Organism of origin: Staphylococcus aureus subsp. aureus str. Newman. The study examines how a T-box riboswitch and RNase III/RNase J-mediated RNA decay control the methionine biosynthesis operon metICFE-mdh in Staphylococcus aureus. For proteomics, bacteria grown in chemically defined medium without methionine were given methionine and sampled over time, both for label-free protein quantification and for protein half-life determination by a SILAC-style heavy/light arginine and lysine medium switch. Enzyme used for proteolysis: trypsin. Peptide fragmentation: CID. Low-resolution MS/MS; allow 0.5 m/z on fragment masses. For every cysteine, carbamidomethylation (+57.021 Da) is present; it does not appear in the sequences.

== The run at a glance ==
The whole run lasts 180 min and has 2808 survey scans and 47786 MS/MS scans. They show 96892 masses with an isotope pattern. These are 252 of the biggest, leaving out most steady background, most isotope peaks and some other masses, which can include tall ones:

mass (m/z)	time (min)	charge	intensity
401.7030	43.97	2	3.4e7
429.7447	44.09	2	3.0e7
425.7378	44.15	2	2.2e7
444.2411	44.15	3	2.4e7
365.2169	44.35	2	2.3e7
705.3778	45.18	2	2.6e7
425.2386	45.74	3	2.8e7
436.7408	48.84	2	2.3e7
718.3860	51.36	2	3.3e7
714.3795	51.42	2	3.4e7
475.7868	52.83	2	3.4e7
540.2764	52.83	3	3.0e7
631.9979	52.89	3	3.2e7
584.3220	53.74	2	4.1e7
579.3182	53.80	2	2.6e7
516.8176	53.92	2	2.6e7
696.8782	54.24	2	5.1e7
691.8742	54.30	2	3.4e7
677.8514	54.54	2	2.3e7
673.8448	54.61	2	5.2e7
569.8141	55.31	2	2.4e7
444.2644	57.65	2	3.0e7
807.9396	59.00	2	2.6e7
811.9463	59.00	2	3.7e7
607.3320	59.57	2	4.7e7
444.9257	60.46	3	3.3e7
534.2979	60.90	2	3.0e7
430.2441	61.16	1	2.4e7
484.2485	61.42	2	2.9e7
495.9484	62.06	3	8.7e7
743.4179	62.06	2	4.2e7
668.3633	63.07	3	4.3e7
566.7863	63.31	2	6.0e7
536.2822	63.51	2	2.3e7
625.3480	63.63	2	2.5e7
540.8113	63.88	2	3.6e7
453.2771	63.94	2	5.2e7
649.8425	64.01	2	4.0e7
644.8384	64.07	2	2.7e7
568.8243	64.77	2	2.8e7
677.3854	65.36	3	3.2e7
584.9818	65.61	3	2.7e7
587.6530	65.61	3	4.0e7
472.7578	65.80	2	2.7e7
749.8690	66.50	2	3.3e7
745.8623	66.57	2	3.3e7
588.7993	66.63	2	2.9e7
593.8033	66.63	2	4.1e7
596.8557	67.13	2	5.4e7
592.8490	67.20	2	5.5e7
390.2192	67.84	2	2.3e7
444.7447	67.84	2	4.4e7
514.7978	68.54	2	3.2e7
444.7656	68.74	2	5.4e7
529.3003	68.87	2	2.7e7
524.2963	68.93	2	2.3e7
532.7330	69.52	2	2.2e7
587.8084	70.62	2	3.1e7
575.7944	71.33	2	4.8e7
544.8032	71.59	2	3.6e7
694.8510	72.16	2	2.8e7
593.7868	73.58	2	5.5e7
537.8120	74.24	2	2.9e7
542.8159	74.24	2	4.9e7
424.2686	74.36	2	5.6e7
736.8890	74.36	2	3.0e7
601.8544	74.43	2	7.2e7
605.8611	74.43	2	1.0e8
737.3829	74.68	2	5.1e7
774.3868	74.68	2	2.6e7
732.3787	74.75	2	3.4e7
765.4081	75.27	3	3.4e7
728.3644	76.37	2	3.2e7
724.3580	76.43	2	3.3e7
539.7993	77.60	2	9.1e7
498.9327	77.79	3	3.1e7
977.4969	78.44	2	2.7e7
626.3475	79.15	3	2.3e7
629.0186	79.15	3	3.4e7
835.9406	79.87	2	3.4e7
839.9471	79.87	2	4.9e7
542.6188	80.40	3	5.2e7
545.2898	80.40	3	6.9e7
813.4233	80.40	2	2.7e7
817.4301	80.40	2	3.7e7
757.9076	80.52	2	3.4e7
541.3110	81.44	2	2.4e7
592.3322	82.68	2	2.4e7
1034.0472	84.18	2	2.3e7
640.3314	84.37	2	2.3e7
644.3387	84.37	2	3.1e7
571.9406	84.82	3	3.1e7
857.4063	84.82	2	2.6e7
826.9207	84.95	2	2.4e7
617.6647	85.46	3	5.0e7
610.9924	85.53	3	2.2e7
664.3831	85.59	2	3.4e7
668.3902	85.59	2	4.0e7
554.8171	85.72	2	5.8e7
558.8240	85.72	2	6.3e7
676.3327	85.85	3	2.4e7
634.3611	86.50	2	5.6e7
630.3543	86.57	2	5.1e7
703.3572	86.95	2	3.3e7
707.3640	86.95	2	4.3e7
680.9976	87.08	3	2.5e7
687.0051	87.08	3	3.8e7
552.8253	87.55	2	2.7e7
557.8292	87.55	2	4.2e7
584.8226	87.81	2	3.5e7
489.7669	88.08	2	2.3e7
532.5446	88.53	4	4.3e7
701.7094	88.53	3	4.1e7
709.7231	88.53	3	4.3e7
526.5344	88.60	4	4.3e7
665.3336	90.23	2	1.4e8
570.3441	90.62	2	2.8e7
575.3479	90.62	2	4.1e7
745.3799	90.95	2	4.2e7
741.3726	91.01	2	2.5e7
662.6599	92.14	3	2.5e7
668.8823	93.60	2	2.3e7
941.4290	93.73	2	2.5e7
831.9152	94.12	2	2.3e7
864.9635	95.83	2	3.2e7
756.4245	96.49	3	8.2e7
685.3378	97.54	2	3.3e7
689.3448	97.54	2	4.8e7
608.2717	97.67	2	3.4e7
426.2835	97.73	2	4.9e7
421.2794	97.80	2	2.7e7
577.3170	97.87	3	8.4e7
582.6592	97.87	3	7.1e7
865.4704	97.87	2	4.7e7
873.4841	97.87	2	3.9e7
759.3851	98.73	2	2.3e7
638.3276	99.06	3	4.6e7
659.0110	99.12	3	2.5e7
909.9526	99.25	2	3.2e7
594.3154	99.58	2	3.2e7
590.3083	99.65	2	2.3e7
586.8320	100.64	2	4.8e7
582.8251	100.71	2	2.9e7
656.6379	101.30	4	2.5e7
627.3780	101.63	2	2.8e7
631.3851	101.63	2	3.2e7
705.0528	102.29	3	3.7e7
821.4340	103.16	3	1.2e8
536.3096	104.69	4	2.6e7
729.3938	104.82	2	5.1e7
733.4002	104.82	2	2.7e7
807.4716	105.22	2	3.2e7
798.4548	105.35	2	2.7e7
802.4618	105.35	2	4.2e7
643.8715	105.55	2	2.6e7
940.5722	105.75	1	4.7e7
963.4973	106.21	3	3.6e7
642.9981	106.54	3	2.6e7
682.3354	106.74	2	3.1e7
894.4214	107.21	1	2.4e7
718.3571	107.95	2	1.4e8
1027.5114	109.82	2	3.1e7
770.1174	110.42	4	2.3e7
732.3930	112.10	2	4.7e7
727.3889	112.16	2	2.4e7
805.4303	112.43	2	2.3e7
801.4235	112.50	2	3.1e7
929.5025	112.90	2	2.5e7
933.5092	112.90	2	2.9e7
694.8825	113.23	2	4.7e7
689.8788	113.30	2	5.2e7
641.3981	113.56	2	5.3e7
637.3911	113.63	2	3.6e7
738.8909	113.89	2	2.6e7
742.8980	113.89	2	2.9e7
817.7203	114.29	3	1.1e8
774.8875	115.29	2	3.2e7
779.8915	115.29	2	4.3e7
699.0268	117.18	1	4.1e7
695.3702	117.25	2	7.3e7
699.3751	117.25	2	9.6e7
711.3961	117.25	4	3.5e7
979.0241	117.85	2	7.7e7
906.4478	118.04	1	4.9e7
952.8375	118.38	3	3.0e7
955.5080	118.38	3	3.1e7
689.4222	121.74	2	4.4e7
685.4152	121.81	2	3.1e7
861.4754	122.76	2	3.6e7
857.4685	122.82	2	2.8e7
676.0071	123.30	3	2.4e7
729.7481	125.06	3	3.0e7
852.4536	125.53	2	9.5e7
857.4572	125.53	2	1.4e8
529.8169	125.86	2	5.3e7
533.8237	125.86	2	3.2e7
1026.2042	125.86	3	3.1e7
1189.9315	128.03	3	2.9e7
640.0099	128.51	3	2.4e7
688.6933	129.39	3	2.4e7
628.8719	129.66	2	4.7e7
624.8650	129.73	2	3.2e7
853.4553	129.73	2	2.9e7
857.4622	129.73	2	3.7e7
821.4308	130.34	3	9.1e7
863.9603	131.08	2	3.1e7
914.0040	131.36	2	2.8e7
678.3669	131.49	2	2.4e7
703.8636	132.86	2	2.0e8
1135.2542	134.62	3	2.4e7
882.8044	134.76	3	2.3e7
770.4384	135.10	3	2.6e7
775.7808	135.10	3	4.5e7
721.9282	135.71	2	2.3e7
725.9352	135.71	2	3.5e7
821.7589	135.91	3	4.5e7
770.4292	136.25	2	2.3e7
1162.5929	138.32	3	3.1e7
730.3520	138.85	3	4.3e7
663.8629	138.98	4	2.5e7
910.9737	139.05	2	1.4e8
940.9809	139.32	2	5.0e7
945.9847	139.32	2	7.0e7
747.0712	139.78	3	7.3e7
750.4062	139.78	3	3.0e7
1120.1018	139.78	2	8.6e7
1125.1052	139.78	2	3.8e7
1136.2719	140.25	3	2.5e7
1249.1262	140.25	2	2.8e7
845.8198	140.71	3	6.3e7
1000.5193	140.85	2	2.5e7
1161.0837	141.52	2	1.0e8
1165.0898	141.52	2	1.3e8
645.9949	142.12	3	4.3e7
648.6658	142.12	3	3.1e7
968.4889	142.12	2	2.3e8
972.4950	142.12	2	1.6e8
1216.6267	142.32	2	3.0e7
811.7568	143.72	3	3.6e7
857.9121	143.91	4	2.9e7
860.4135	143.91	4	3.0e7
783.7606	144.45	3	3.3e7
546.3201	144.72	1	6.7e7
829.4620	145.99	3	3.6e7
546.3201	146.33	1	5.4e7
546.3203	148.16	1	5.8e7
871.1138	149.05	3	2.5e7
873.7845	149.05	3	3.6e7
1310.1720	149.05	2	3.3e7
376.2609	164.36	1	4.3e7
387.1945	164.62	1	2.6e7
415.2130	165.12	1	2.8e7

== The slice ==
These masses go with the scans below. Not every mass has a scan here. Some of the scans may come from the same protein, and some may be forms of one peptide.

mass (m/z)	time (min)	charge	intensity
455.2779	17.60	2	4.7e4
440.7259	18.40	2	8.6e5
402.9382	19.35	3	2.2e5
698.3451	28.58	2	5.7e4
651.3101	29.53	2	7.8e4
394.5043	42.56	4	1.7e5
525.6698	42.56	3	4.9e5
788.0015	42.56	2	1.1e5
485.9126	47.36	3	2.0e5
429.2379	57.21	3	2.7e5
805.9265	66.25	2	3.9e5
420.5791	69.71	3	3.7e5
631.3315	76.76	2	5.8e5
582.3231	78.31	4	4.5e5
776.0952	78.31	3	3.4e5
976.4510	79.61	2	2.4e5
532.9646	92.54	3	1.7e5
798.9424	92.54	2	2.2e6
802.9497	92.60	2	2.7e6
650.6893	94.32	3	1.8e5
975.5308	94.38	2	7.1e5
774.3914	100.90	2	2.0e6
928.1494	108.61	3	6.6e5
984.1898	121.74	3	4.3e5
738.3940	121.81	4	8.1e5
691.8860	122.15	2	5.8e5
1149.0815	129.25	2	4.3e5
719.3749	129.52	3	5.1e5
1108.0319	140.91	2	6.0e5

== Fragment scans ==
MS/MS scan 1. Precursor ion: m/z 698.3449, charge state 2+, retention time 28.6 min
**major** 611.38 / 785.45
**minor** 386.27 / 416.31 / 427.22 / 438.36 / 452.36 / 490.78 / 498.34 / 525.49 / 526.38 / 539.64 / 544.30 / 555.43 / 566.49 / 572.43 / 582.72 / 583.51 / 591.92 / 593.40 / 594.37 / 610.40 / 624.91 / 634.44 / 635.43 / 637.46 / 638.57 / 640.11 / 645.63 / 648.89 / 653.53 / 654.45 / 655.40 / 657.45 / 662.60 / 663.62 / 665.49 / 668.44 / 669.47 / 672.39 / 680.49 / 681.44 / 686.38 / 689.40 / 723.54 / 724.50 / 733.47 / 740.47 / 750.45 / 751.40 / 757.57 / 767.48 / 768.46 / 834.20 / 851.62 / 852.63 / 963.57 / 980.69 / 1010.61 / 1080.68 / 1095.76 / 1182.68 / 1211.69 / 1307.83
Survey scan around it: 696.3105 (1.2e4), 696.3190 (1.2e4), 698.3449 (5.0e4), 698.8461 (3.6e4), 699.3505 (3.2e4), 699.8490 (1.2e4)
Ranking:
#1 VNSDQQLPQSNR[Label:13C(6)15N(4)] (firm)
From: Serine-aspartate repeat-containing protein E (sdrE, O86489)
Fragment assignments: 386.27 y3, 544.30 b5, 591.92 y10^2, 594.37 y5-NH3, 611.38 y5, 648.89 y11^2, 654.45 b6-H2O, 672.39 b6, 689.40 precursor-H2O^2, 724.50 y6, 767.48 b7-H2O, 768.46 b7-NH3, 785.45 b7, 852.63 y7, 980.69 y8, 1010.61 b9, 1095.76 y9, 1182.68 y10

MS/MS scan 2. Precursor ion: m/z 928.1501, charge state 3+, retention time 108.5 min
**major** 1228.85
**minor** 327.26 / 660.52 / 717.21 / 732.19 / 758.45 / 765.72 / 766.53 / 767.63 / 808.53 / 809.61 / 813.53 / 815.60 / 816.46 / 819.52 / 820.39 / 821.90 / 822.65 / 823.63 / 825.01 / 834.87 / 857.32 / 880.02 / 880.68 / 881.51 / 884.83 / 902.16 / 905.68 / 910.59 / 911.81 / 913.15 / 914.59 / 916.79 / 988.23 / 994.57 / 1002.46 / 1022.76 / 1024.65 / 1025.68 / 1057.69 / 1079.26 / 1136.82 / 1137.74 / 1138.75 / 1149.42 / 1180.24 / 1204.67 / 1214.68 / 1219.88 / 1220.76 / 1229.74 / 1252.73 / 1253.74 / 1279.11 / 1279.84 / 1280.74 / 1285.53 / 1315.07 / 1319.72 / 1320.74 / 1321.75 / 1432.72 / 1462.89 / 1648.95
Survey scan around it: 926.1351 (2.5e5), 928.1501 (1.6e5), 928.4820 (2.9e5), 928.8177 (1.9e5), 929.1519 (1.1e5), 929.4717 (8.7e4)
Ranking:
#1 NVIPSDLTDK[Label:13C(6)15N(2)]NDPIDITDPSGEVIAK[Label:13C(6)15N(2)] (firm)
From: Serine-aspartate repeat-containing protein E (sdrE, O86489)
Fragment assignments: 327.26 b3, 732.19 y14^2, 808.53 y8, 809.61 y8 M+1, 819.52 y23^3, 857.32 y24^3, 880.02 b16^2, 988.23 b18^2, 1024.65 y10, 1025.68 y10 M+1, 1079.26 y20^2, 1137.74 y11, 1138.75 y11 M+1, 1180.24 y22^2, 1219.88 y23-H2O^2, 1228.85 y23^2, 1252.73 y12, 1253.74 y12 M+1, 1285.53 y24^2, 1320.74 b12, 1321.75 b12 M+1, 1462.89 y14

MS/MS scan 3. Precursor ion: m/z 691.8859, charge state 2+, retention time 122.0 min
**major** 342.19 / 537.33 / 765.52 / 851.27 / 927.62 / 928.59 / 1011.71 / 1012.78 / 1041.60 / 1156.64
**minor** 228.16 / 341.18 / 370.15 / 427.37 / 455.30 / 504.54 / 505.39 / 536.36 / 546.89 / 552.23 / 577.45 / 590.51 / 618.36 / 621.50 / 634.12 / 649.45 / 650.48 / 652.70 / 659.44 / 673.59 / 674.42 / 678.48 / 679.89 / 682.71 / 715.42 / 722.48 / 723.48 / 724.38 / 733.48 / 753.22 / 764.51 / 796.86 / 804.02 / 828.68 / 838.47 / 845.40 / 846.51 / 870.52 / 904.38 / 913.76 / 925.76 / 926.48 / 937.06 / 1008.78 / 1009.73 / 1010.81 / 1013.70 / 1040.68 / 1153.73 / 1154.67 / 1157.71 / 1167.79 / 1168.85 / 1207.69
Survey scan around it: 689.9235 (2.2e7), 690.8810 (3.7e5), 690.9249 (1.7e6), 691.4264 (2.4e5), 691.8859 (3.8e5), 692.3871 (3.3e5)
Ranking:
#1 LLDLYDIPDVAK[Label:13C(6)15N(2)] (firm)
From: Uncharacterized protein (NWMN_1381, A0A0H3KGK7)
Fragment assignments: 342.19 b3, 427.37 a4, 455.30 b4, 537.33 y5, 590.51 a5, 618.36 b5, 650.48 y6, 715.42 b6-H2O, 733.48 b6, 765.52 y7, 846.51 b7, 928.59 y8, 1041.60 y9, 1156.64 y10

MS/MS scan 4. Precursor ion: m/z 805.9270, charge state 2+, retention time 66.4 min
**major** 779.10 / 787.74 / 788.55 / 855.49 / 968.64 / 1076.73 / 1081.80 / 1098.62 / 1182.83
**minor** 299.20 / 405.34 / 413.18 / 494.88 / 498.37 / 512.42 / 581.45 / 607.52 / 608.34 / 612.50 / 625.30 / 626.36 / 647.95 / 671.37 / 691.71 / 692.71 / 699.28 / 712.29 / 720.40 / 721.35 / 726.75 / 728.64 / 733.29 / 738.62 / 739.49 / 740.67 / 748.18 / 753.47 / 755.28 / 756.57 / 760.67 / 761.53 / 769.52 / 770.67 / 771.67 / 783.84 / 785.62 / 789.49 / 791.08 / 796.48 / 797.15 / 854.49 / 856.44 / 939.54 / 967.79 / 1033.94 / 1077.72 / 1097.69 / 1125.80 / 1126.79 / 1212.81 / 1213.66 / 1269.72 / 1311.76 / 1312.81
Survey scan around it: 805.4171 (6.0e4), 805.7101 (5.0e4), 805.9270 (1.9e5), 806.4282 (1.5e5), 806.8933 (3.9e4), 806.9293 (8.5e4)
Ranking:
#1 LGNGSTIIDQNTEIK[Label:13C(6)15N(2)] (firm)
From: Serine-aspartate repeat-containing protein E (sdrE, O86489)
Fragment assignments: 498.37 y4, 512.42 b6-H2O, 612.50 y5, 738.62 b8-H2O, 739.49 b8-NH3, 740.67 y6, 756.57 b8, 797.15 precursor-H2O^2, 854.49 b9-NH3, 855.49 y7, 856.44 y7 M+1, 968.64 y8, 1081.80 y9, 1182.83 y10, 1269.72 y11

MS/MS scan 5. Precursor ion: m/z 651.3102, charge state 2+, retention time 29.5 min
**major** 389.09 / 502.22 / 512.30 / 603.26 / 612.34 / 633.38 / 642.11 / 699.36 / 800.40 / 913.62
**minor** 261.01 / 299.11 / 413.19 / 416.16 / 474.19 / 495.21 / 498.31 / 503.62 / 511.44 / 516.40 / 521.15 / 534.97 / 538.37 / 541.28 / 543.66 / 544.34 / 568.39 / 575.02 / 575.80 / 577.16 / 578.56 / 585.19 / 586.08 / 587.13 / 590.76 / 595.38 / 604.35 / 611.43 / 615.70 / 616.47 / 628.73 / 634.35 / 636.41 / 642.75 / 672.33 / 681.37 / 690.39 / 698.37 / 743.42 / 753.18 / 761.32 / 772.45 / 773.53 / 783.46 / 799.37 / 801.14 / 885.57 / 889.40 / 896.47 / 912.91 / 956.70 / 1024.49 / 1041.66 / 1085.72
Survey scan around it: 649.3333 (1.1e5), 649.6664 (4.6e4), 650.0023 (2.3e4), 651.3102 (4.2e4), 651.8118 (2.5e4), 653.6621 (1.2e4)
Ranking:
#1 MEQITSAQNNR[Label:13C(6)15N(4)] (firm)
From: SpoU rRNA Methylase family protein (NWMN_1048, A0A0H3KFV4)
Fragment assignments: 261.01 b2, 299.11 y2, 389.09 b3, 413.19 y3, 474.19 a4, 502.22 b4, 512.30 y9-H2O^2, 521.15 y9^2, 541.28 y4, 585.19 b5-H2O, 595.38 y5-NH3, 603.26 b5, 604.35 b5 M+1, 612.34 y5, 642.11 precursor-H2O^2, 672.33 b6-H2O, 681.37 y6-H2O, 690.39 b6, 699.36 y6, 743.42 b7-H2O, 761.32 b7, 800.40 y7, 889.40 b8, 896.47 y8-NH3, 913.62 y8, 1024.49 y9-NH3, 1041.66 y9

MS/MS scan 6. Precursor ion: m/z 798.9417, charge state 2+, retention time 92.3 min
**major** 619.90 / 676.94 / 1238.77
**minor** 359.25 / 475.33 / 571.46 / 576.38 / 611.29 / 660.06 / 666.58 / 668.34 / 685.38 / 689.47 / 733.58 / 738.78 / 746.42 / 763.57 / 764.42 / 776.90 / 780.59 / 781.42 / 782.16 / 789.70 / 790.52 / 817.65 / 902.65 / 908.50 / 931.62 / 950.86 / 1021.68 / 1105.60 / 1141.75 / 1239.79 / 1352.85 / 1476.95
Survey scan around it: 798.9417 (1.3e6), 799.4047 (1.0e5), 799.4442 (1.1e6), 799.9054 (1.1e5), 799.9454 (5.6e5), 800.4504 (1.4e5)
Ranking:
#1 MLNPPLNQLTSQIK (firm)
From: DNA-directed RNA polymerase subunit omega (rpoZ, P66725)
Fragment assignments: 359.25 b3, 475.33 y4, 571.46 y10^2, 576.38 y5, 619.90 y11^2, 676.94 y12^2, 689.47 y6, 780.59 b7, 931.62 y8, 1021.68 b9, 1141.75 y10, 1238.77 y11, 1239.79 y11 M+1

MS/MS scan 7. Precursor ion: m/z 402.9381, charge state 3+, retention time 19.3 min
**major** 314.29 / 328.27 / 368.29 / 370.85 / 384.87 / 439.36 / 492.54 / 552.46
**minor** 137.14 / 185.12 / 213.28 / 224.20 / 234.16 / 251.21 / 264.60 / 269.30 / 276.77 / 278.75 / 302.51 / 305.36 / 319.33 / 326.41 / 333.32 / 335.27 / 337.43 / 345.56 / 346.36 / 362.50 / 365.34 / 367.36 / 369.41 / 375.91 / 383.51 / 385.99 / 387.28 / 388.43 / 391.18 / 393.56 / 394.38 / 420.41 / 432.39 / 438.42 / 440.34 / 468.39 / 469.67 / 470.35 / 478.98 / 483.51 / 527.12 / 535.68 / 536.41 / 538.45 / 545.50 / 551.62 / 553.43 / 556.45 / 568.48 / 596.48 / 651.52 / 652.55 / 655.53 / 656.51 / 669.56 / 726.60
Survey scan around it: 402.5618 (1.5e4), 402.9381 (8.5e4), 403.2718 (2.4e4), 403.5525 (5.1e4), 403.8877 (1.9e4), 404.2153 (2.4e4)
Ranking:
#1 SK[Label:13C(6)15N(2)]K[Label:13C(6)15N(2)]PVVLAVNK[Label:13C(6)15N(2)] (firm)
From: GTPase Der (der, A6QH24)
Fragment assignments: 137.14 y1-H2O, 224.20 b2, 269.30 y2, 276.77 y5^2, 278.75 b5^2, 319.33 b6-H2O^2, 326.41 y6^2, 328.27 b6^2, 368.29 y3, 369.41 y3 M+1, 384.87 b7^2, 420.41 b8^2, 439.36 y4, 492.54 y9^2, 527.12 b10^2, 538.45 b5-H2O, 552.46 y5, 553.43 y5 M+1, 556.45 b5, 651.52 y6, 652.55 y6 M+1, 655.53 b6, 656.51 b6 M+1

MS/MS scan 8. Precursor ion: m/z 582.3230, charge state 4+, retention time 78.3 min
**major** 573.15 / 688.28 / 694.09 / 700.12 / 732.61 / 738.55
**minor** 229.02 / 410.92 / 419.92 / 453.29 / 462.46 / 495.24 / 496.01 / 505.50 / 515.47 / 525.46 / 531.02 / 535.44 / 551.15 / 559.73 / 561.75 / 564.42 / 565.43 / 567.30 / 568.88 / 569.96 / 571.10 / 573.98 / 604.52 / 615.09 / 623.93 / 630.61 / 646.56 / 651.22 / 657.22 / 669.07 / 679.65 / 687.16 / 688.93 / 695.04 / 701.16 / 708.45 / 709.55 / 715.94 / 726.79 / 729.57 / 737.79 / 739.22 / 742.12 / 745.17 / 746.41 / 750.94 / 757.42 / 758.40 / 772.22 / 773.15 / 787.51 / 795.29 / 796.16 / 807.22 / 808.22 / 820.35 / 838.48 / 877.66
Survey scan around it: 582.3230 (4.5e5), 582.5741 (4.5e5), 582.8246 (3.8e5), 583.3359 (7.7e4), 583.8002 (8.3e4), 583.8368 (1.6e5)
Ranking:
#1 LDEDK[Label:13C(6)15N(2)]QTIEQQIYVNPLK[Label:13C(6)15N(2)]K[Label:13C(6)15N(2)] (firm)
From: Serine-aspartate repeat-containing protein E (sdrE, O86489)
Fragment assignments: 623.93 y10^2, 657.22 y16^3, 679.65 y11-H2O^2, 688.28 y11^2, 700.12 y17^3, 738.55 y18^3, 745.17 y12^2, 795.29 y13^2, 838.48 b7, 877.66 y7

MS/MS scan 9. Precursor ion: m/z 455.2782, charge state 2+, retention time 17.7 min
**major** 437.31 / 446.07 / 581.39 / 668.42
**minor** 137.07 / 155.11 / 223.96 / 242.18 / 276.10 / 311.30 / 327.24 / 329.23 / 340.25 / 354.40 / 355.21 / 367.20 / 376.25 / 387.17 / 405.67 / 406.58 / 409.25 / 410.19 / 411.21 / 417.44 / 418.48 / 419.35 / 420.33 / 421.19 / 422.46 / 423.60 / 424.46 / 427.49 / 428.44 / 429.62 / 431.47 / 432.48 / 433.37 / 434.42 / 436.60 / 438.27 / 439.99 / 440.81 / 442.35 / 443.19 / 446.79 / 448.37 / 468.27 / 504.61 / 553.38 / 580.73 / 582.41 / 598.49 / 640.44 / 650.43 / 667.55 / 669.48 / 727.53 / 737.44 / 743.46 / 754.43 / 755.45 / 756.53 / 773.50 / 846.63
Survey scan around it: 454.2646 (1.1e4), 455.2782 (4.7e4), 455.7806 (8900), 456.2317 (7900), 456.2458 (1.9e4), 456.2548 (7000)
Ranking:
#1 R[Label:13C(6)15N(4)]STILSSK[Label:13C(6)15N(2)] (firm)
From: Riboflavin synthase (ribB, A0A0H3KH68)
Fragment assignments: 155.11 y1, 242.18 y2, 311.30 y3-H2O, 327.24 a3, 329.23 y3, 355.21 b3, 442.35 y4, 446.07 precursor-H2O^2, 468.27 b4, 553.38 a5, 581.39 b5, 582.41 b5 M+1, 640.44 a6, 650.43 b6-H2O, 668.42 b6, 669.48 b6 M+1, 737.44 b7-H2O, 743.46 y7, 755.45 b7, 756.53 b7 M+1

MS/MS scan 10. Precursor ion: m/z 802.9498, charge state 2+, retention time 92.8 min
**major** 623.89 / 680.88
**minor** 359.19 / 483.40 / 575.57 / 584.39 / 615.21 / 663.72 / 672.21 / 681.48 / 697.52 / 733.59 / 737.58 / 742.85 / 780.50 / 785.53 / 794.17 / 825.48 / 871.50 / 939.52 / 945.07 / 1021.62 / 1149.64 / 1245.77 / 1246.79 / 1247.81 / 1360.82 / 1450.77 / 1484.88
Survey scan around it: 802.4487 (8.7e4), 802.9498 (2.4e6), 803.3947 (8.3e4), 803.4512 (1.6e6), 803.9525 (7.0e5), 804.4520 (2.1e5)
Compared with scan 6, this peptide measures about 8.02 Da heavier. Recurring here: that scan's b3, b7 and b9. Shifted by that mass, divided by the ion's charge: that scan's y4 to 483.40, y5 to 584.39, y6 to 697.52, y10 to 1149.64, y10^2 to 575.57.
Ranking:
#1 MLNPPLNQLTSQIK[Label:13C(6)15N(2)] (firm)
From: DNA-directed RNA polymerase subunit omega (rpoZ, P66725)
Fragment assignments: 359.19 b3, 483.40 y4, 575.57 y10^2, 584.39 y5, 623.89 y11^2, 672.21 y12-H2O^2, 680.88 y12^2, 697.52 y6, 780.50 b7, 1021.62 b9, 1149.64 y10, 1246.79 y11, 1247.81 y11 M+1, 1360.82 y12, 1450.77 b13

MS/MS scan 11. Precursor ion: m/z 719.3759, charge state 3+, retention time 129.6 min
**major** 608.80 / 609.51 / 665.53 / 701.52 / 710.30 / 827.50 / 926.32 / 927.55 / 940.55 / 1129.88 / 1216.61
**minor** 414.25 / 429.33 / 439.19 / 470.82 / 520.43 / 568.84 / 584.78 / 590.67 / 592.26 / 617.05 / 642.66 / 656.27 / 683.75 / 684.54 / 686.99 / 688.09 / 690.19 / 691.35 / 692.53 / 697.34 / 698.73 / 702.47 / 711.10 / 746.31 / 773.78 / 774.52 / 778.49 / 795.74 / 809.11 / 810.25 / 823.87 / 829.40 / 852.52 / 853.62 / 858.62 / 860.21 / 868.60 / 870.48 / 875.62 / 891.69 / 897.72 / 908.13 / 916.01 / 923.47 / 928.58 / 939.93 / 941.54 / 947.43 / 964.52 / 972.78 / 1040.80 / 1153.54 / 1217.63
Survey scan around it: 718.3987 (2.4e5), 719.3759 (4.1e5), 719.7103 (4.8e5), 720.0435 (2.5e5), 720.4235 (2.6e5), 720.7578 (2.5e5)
Ranking:
#1 TQDQAGLIIPVEISVYEDR[Label:13C(6)15N(4)] (good)
From: Large ribosomal subunit protein uL11 (rplK, P0A0F1)
Fragment assignments: 429.33 y3, 470.82 b9^2, 568.84 b11^2, 592.26 y4, 608.80 y10^2, 665.53 y11^2, 690.19 b13^2, 691.35 y5, 692.53 y5 M+1, 697.34 b7-NH3, 778.49 y13^2 or y6, 827.50 b8, 940.55 b9, 941.54 b9 M+1, 1216.61 y10, 1217.63 y10 M+1

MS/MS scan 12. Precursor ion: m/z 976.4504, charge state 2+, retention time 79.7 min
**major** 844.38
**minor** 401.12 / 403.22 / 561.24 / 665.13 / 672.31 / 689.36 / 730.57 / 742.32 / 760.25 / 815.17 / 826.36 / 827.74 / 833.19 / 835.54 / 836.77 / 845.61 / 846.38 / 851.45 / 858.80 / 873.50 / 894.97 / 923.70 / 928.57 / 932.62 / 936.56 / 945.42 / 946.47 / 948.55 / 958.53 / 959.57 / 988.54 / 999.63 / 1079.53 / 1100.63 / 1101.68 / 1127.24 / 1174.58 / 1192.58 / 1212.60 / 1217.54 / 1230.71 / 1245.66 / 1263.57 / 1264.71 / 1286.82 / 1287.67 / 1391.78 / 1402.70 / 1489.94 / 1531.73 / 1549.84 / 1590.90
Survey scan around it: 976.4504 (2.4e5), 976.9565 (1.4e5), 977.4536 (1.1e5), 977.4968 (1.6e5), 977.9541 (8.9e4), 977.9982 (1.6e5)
Ranking:
#1 YTPTSDGELDIAQGTSMR[Label:13C(6)15N(4)] (firm)
From: Serine-aspartate repeat-containing protein E (sdrE, O86489)
Fragment assignments: 403.22 y3, 561.24 y5, 689.36 y6, 760.25 y7, 835.54 y16-H2O^2, 844.38 y16^2, 873.50 y8, 946.47 b9-H2O, 988.54 y9, 1079.53 b10, 1101.68 y10, 1174.58 b11-H2O, 1192.58 b11, 1230.71 y11, 1263.57 b12, 1264.71 b12 M+1, 1287.67 y12, 1402.70 y13

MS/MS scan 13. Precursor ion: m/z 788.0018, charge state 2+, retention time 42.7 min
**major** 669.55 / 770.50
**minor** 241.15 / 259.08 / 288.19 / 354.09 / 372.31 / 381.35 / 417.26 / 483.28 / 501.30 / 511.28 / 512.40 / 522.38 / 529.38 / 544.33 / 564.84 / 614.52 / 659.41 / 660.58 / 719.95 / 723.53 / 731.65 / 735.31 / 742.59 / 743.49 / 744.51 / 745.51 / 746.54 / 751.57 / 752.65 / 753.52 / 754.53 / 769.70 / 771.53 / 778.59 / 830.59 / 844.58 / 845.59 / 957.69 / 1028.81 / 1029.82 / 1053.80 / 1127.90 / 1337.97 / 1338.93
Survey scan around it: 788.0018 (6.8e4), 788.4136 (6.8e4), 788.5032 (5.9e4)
Ranking:
#1 TK[Label:13C(6)15N(2)]PIVAIVGR[Label:13C(6)15N(4)]PNVGK[Label:13C(6)15N(2)] (firm)
From: GTPase Der (der, A6QH24)
Fragment assignments: 522.38 y5, 669.55 y13^2, 745.51 y7, 746.54 y7 M+1, 844.58 y8, 845.59 y8 M+1, 957.69 y9, 1028.81 y10, 1029.82 y10 M+1, 1053.80 b10, 1127.90 y11, 1337.97 y13, 1338.93 y13 M+1

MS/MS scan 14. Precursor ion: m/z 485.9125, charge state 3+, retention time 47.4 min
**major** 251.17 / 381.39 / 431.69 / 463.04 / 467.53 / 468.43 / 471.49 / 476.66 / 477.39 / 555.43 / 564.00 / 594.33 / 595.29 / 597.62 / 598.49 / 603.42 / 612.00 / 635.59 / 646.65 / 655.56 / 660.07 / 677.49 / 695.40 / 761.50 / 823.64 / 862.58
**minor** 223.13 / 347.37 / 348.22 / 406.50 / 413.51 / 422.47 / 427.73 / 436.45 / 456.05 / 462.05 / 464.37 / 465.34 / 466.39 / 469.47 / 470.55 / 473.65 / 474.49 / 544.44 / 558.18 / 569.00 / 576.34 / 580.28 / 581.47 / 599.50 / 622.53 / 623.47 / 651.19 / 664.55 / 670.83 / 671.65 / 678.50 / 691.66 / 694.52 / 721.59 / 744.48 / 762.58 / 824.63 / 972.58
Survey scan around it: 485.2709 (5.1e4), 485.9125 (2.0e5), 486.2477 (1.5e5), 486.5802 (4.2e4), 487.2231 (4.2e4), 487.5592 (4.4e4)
Ranking:
#1 HLDDITYNHLSK (firm)
From: Uncharacterized protein (NWMN_1381, A0A0H3KGK7)
Fragment assignments: 223.13 a2, 251.17 b2, 347.37 y3, 348.22 b6^2 or b3-H2O, 381.39 y6^2, 431.69 y7^2, 555.43 b9^2, 576.34 b5-H2O, 594.33 b5, 595.29 b5 M+1, 598.49 y5, 599.50 y5 M+1, 603.42 y10^2, 612.00 b10^2, 655.56 b11^2, 660.07 y11^2, 695.40 b6, 744.48 y6-NH3, 761.50 y6, 762.58 y6 M+1, 862.58 y7, 972.58 b8

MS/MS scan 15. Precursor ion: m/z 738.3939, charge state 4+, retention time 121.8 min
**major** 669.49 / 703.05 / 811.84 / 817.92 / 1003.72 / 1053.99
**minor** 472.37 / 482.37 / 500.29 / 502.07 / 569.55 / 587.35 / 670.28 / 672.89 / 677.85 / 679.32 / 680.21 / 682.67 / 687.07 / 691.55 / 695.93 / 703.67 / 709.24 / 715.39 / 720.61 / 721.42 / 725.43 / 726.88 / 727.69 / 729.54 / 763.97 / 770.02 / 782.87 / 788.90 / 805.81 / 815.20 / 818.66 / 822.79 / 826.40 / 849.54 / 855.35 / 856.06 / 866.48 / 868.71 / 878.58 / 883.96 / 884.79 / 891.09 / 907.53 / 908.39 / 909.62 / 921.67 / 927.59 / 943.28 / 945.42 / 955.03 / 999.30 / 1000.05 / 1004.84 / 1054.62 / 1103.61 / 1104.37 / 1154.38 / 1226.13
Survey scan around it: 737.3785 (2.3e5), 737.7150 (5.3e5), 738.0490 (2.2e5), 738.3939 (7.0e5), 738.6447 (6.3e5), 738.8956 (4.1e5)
Ranking:
#1 VAESLSGTVTPQGFFAIIEK[Label:13C(6)15N(2)]PHYDISK[Label:13C(6)15N(2)] (firm)
From: SpoU rRNA Methylase family protein (NWMN_1048, A0A0H3KFV4)
Fragment assignments: 500.29 b5, 587.35 b6, 669.49 y17^3, 703.05 y18^3, 763.97 y20-H2O^3, 782.87 y21-H2O^3, 788.90 y13^2 or y21^3, 817.92 y22^3, 826.40 b9-H2O, 878.58 y24-H2O^3, 891.09 y15^2, 921.67 y25-H2O^3, 927.59 y25^3 or b10-H2O, 945.42 b10, 955.03 y16^2, 1003.72 y17^2 or y8, 1053.99 y18^2, 1103.61 y19^2, 1226.13 y22^2

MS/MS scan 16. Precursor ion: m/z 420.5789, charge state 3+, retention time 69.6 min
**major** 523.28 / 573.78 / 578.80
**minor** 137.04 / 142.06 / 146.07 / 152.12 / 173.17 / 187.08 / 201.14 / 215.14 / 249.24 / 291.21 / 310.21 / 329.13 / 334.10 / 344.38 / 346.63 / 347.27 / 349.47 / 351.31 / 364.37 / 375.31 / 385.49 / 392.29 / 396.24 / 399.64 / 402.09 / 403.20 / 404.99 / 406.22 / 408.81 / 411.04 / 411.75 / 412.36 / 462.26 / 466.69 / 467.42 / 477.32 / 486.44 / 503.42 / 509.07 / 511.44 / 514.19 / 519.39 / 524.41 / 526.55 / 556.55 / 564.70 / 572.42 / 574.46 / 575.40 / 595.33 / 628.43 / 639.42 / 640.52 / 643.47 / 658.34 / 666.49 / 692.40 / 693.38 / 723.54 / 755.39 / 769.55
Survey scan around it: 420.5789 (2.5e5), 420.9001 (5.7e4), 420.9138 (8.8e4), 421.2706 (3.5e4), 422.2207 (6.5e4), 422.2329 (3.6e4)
Ranking:
#1 LTLYSYIDK[Label:13C(6)15N(2)]K[Label:13C(6)15N(2)] (firm)
From: Serine-aspartate repeat-containing protein E (sdrE, O86489)
Fragment assignments: 187.08 a2, 215.14 b2, 291.21 y2, 406.22 y3, 466.69 y7^2, 519.39 y4, 523.28 y8^2, 573.78 y9^2

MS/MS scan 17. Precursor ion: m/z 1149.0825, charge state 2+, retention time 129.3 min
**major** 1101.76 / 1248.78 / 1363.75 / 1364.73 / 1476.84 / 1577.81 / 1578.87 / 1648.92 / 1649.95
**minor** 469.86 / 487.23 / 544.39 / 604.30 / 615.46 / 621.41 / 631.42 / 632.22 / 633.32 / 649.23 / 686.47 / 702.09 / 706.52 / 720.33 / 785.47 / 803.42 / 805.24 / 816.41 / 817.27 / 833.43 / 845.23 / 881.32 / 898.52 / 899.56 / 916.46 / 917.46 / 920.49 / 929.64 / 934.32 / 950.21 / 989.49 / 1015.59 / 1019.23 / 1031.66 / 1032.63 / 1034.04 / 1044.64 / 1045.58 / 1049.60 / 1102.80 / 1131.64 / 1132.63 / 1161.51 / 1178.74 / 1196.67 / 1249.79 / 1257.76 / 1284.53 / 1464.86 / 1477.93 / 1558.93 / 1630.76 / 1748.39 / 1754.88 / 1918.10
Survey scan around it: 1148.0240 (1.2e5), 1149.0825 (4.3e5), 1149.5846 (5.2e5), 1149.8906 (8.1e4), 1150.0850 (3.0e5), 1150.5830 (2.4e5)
Ranking:
#1 SFSNNVATLDFGDINSAYIIK[Label:13C(6)15N(2)] (firm)
From: Serine-aspartate repeat-containing protein E (sdrE, O86489)
Fragment assignments: 544.39 y4, 615.46 y5, 621.41 a6, 631.42 b6-H2O, 649.23 b6, 720.33 b7, 803.42 b8-H2O, 816.41 y7, 817.27 y7 M+1, 916.46 b9-H2O, 929.64 y8, 934.32 b9, 1044.64 y9, 1045.58 y9 M+1, 1049.60 b10, 1101.76 y10, 1102.80 y10 M+1, 1178.74 b11-H2O, 1196.67 b11, 1248.78 y11, 1249.79 y11 M+1, 1363.75 y12, 1364.73 y12 M+1, 1464.86 b14-NH3, 1476.84 y13, 1477.93 y13 M+1, 1577.81 y14, 1578.87 y14 M+1, 1648.92 y15, 1649.95 y15 M+1

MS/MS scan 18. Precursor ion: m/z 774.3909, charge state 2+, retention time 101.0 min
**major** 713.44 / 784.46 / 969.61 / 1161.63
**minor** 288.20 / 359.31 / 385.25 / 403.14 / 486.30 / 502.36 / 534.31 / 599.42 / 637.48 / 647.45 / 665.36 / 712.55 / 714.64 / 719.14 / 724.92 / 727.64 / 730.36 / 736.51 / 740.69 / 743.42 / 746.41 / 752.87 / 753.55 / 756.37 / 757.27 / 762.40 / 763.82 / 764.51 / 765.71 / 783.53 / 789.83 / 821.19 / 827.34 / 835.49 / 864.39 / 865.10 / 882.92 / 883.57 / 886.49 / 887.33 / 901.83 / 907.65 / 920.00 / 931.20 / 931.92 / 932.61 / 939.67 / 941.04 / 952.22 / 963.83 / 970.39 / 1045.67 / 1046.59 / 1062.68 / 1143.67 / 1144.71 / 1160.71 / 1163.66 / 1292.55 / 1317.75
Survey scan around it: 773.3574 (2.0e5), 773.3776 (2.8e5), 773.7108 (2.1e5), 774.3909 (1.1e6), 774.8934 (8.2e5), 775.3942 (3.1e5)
Ranking:
#1 VMGVDYVANITEAR[Label:13C(6)15N(4)] (firm)
From: Haloacid dehalogenase-like hydrolase (NWMN_1243, A0A0H3K7X2)
Fragment assignments: 288.20 b3, 359.31 a4, 385.25 y3, 486.30 y4, 502.36 b5, 599.42 y5, 647.45 b6-H2O, 665.36 b6, 713.44 y6, 724.92 y13^2, 746.41 b7-H2O, 764.51 b7, 765.71 b7 M+1, 784.46 y7, 835.49 b8, 883.57 y8, 1046.59 y9, 1062.68 b10, 1143.67 y10-H2O, 1144.71 y10-H2O M+1, 1161.63 y10, 1163.66 b11, 1292.55 b12, 1317.75 y12

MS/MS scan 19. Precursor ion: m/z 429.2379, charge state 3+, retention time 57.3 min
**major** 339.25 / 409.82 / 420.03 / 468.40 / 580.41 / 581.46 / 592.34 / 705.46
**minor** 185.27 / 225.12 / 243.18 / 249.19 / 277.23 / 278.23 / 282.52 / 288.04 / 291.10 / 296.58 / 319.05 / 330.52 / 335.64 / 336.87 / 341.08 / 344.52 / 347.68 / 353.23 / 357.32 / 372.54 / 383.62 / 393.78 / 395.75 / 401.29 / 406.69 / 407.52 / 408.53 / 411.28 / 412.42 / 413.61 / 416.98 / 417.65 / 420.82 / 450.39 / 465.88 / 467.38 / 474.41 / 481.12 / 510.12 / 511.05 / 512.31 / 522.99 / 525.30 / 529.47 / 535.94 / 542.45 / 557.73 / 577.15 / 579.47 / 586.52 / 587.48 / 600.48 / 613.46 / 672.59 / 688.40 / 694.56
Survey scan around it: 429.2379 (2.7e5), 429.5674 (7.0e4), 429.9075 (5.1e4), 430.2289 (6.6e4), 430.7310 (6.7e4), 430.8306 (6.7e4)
Ranking:
#1 TITEFLLASYK (good)
From: Abortive phage resistance protein-like protein (B2Y834)
Fragment assignments: 344.52 b6-H2O^2, 353.23 b6^2, 409.82 b7^2, 450.39 y4-H2O, 468.40 y4, 581.46 y5, 592.34 b5, 694.56 y6, 705.46 b6

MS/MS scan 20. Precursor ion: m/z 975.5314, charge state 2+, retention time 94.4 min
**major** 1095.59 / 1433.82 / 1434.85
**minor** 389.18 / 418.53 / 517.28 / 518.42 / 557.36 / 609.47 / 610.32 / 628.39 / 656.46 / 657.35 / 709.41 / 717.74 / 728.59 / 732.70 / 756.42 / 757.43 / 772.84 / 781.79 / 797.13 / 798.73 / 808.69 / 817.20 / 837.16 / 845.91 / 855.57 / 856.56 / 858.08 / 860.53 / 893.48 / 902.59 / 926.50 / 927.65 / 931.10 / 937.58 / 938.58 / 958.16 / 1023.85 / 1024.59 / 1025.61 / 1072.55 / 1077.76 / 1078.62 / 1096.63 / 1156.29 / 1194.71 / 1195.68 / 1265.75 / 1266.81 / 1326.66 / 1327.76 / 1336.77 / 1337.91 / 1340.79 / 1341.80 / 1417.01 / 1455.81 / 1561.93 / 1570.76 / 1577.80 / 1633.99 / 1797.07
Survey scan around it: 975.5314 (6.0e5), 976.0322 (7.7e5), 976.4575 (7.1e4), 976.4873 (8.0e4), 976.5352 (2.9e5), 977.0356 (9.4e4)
Ranking:
#1 FAVAQPAAVASNNVNDLIK[Label:13C(6)15N(2)] (firm)
From: Serine-aspartate repeat-containing protein E (sdrE, O86489)
Fragment assignments: 389.18 b4, 517.28 b5, 518.42 b5 M+1, 610.32 y5, 709.41 y6, 717.74 y14^2, 756.42 b8, 757.43 b8 M+1, 781.79 y15^2, 817.20 y16^2, 855.57 b9, 926.50 b10, 927.65 b10 M+1, 937.58 y8, 1024.59 y9, 1025.61 y9 M+1, 1095.59 y10, 1096.63 y10 M+1, 1194.71 y11, 1195.68 y11 M+1, 1265.75 y12, 1266.81 y12 M+1, 1336.77 y13, 1337.91 y13 M+1, 1340.79 b14, 1341.80 b14 M+1, 1433.82 y14, 1434.85 y14 M+1, 1561.93 y15

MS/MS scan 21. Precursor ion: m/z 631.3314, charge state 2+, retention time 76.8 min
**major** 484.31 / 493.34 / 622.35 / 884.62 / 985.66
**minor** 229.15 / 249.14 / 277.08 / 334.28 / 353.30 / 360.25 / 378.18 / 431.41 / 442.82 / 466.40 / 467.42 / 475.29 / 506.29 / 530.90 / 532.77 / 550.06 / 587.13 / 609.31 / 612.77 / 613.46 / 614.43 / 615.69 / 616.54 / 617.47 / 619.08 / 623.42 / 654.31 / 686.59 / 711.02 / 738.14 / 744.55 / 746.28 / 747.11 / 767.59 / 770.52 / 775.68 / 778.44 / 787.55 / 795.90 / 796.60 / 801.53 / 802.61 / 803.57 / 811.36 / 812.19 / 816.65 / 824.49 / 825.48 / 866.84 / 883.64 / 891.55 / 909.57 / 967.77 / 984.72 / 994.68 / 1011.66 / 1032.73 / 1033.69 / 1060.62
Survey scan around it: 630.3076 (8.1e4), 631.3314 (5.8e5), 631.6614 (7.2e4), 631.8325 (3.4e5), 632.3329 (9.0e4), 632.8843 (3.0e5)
Ranking:
#1 FETPTGYLPTK[Label:13C(6)15N(2)] (firm)
From: Serine-aspartate repeat-containing protein E (sdrE, O86489)
Fragment assignments: 249.14 a2, 277.08 b2, 353.30 y3, 360.25 b3-H2O, 378.18 b3, 442.82 y8^2, 466.40 y4, 467.42 y4 M+1, 475.29 b4, 484.31 y9-H2O^2, 493.34 y9^2, 622.35 precursor-H2O^2, 686.59 y6, 778.44 b7-H2O, 787.55 y7, 796.60 b7, 884.62 y8, 891.55 b8-H2O, 909.57 b8, 985.66 y9

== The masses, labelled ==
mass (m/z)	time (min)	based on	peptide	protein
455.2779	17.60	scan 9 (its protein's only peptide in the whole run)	R[Label:13C(6)15N(4)]STILSSK[Label:13C(6)15N(2)]	ribB (rests on one peptide)
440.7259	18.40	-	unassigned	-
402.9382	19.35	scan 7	SK[Label:13C(6)15N(2)]K[Label:13C(6)15N(2)]PVVLAVNK[Label:13C(6)15N(2)]	der
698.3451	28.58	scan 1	VNSDQQLPQSNR[Label:13C(6)15N(4)]	sdrE
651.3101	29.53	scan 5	MEQITSAQNNR[Label:13C(6)15N(4)]	SpoU rRNA Methylase family protein (A0A0H3KFV4)
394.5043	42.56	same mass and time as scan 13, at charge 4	TK[Label:13C(6)15N(2)]PIVAIVGR[Label:13C(6)15N(4)]PNVGK[Label:13C(6)15N(2)]	der
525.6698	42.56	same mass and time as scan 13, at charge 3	TK[Label:13C(6)15N(2)]PIVAIVGR[Label:13C(6)15N(4)]PNVGK[Label:13C(6)15N(2)]	der
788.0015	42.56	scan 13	TK[Label:13C(6)15N(2)]PIVAIVGR[Label:13C(6)15N(4)]PNVGK[Label:13C(6)15N(2)]	der
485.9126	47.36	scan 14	HLDDITYNHLSK	Uncharacterized protein (A0A0H3KGK7)
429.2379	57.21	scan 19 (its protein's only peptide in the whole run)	TITEFLLASYK	Abortive phage resistance protein-like protein (B2Y834) (rests on one peptide)
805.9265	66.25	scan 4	LGNGSTIIDQNTEIK[Label:13C(6)15N(2)]	sdrE
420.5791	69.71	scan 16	LTLYSYIDK[Label:13C(6)15N(2)]K[Label:13C(6)15N(2)]	sdrE
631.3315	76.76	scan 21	FETPTGYLPTK[Label:13C(6)15N(2)]	sdrE
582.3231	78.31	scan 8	LDEDK[Label:13C(6)15N(2)]QTIEQQIYVNPLK[Label:13C(6)15N(2)]K[Label:13C(6)15N(2)]	sdrE
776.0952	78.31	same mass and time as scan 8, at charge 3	LDEDK[Label:13C(6)15N(2)]QTIEQQIYVNPLK[Label:13C(6)15N(2)]K[Label:13C(6)15N(2)]	sdrE
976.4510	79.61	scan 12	YTPTSDGELDIAQGTSMR[Label:13C(6)15N(4)]	sdrE
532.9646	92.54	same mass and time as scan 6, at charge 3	MLNPPLNQLTSQIK	rpoZ
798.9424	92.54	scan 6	MLNPPLNQLTSQIK	rpoZ
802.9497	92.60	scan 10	MLNPPLNQLTSQIK[Label:13C(6)15N(2)]	rpoZ
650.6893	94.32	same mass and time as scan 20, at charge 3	FAVAQPAAVASNNVNDLIK[Label:13C(6)15N(2)]	sdrE
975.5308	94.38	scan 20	FAVAQPAAVASNNVNDLIK[Label:13C(6)15N(2)]	sdrE
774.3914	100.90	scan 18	VMGVDYVANITEAR[Label:13C(6)15N(4)]	Haloacid dehalogenase-like hydrolase (A0A0H3K7X2)
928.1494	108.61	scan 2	NVIPSDLTDK[Label:13C(6)15N(2)]NDPIDITDPSGEVIAK[Label:13C(6)15N(2)]	sdrE
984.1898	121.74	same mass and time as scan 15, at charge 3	VAESLSGTVTPQGFFAIIEK[Label:13C(6)15N(2)]PHYDISK[Label:13C(6)15N(2)]	SpoU rRNA Methylase family protein (A0A0H3KFV4)
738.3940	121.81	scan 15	VAESLSGTVTPQGFFAIIEK[Label:13C(6)15N(2)]PHYDISK[Label:13C(6)15N(2)]	SpoU rRNA Methylase family protein (A0A0H3KFV4)
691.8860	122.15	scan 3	LLDLYDIPDVAK[Label:13C(6)15N(2)]	Uncharacterized protein (A0A0H3KGK7)
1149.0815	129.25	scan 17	SFSNNVATLDFGDINSAYIIK[Label:13C(6)15N(2)]	sdrE
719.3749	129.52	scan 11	TQDQAGLIIPVEISVYEDR[Label:13C(6)15N(4)]	rplK
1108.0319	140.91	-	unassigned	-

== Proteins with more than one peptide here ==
- Scans 1, 2, 4, 8, 12, 16, 17, 20 and 21: 9 peptides of Serine-aspartate repeat-containing protein E (sdrE, O86489). These scans cover residues 267-285, 334-359, 387-396, 441-459, 481-495, 499-510, 529-549, 554-571 and 673-683 of its 1166 residues.
- Scans 3 and 14: 2 peptides of Uncharacterized protein (NWMN_1381, A0A0H3KGK7). These scans cover residues 34-45 and 57-68 of its 190 residues.
- Scans 5 and 15: 2 peptides of SpoU rRNA Methylase family protein (NWMN_1048, A0A0H3KFV4). These scans cover residues 1-11 and 77-103 of its 246 residues.
- Scans 7 and 13: 2 peptides of GTPase Der (der, A6QH24). These scans cover residues 2-16 and 110-120 of its 436 residues.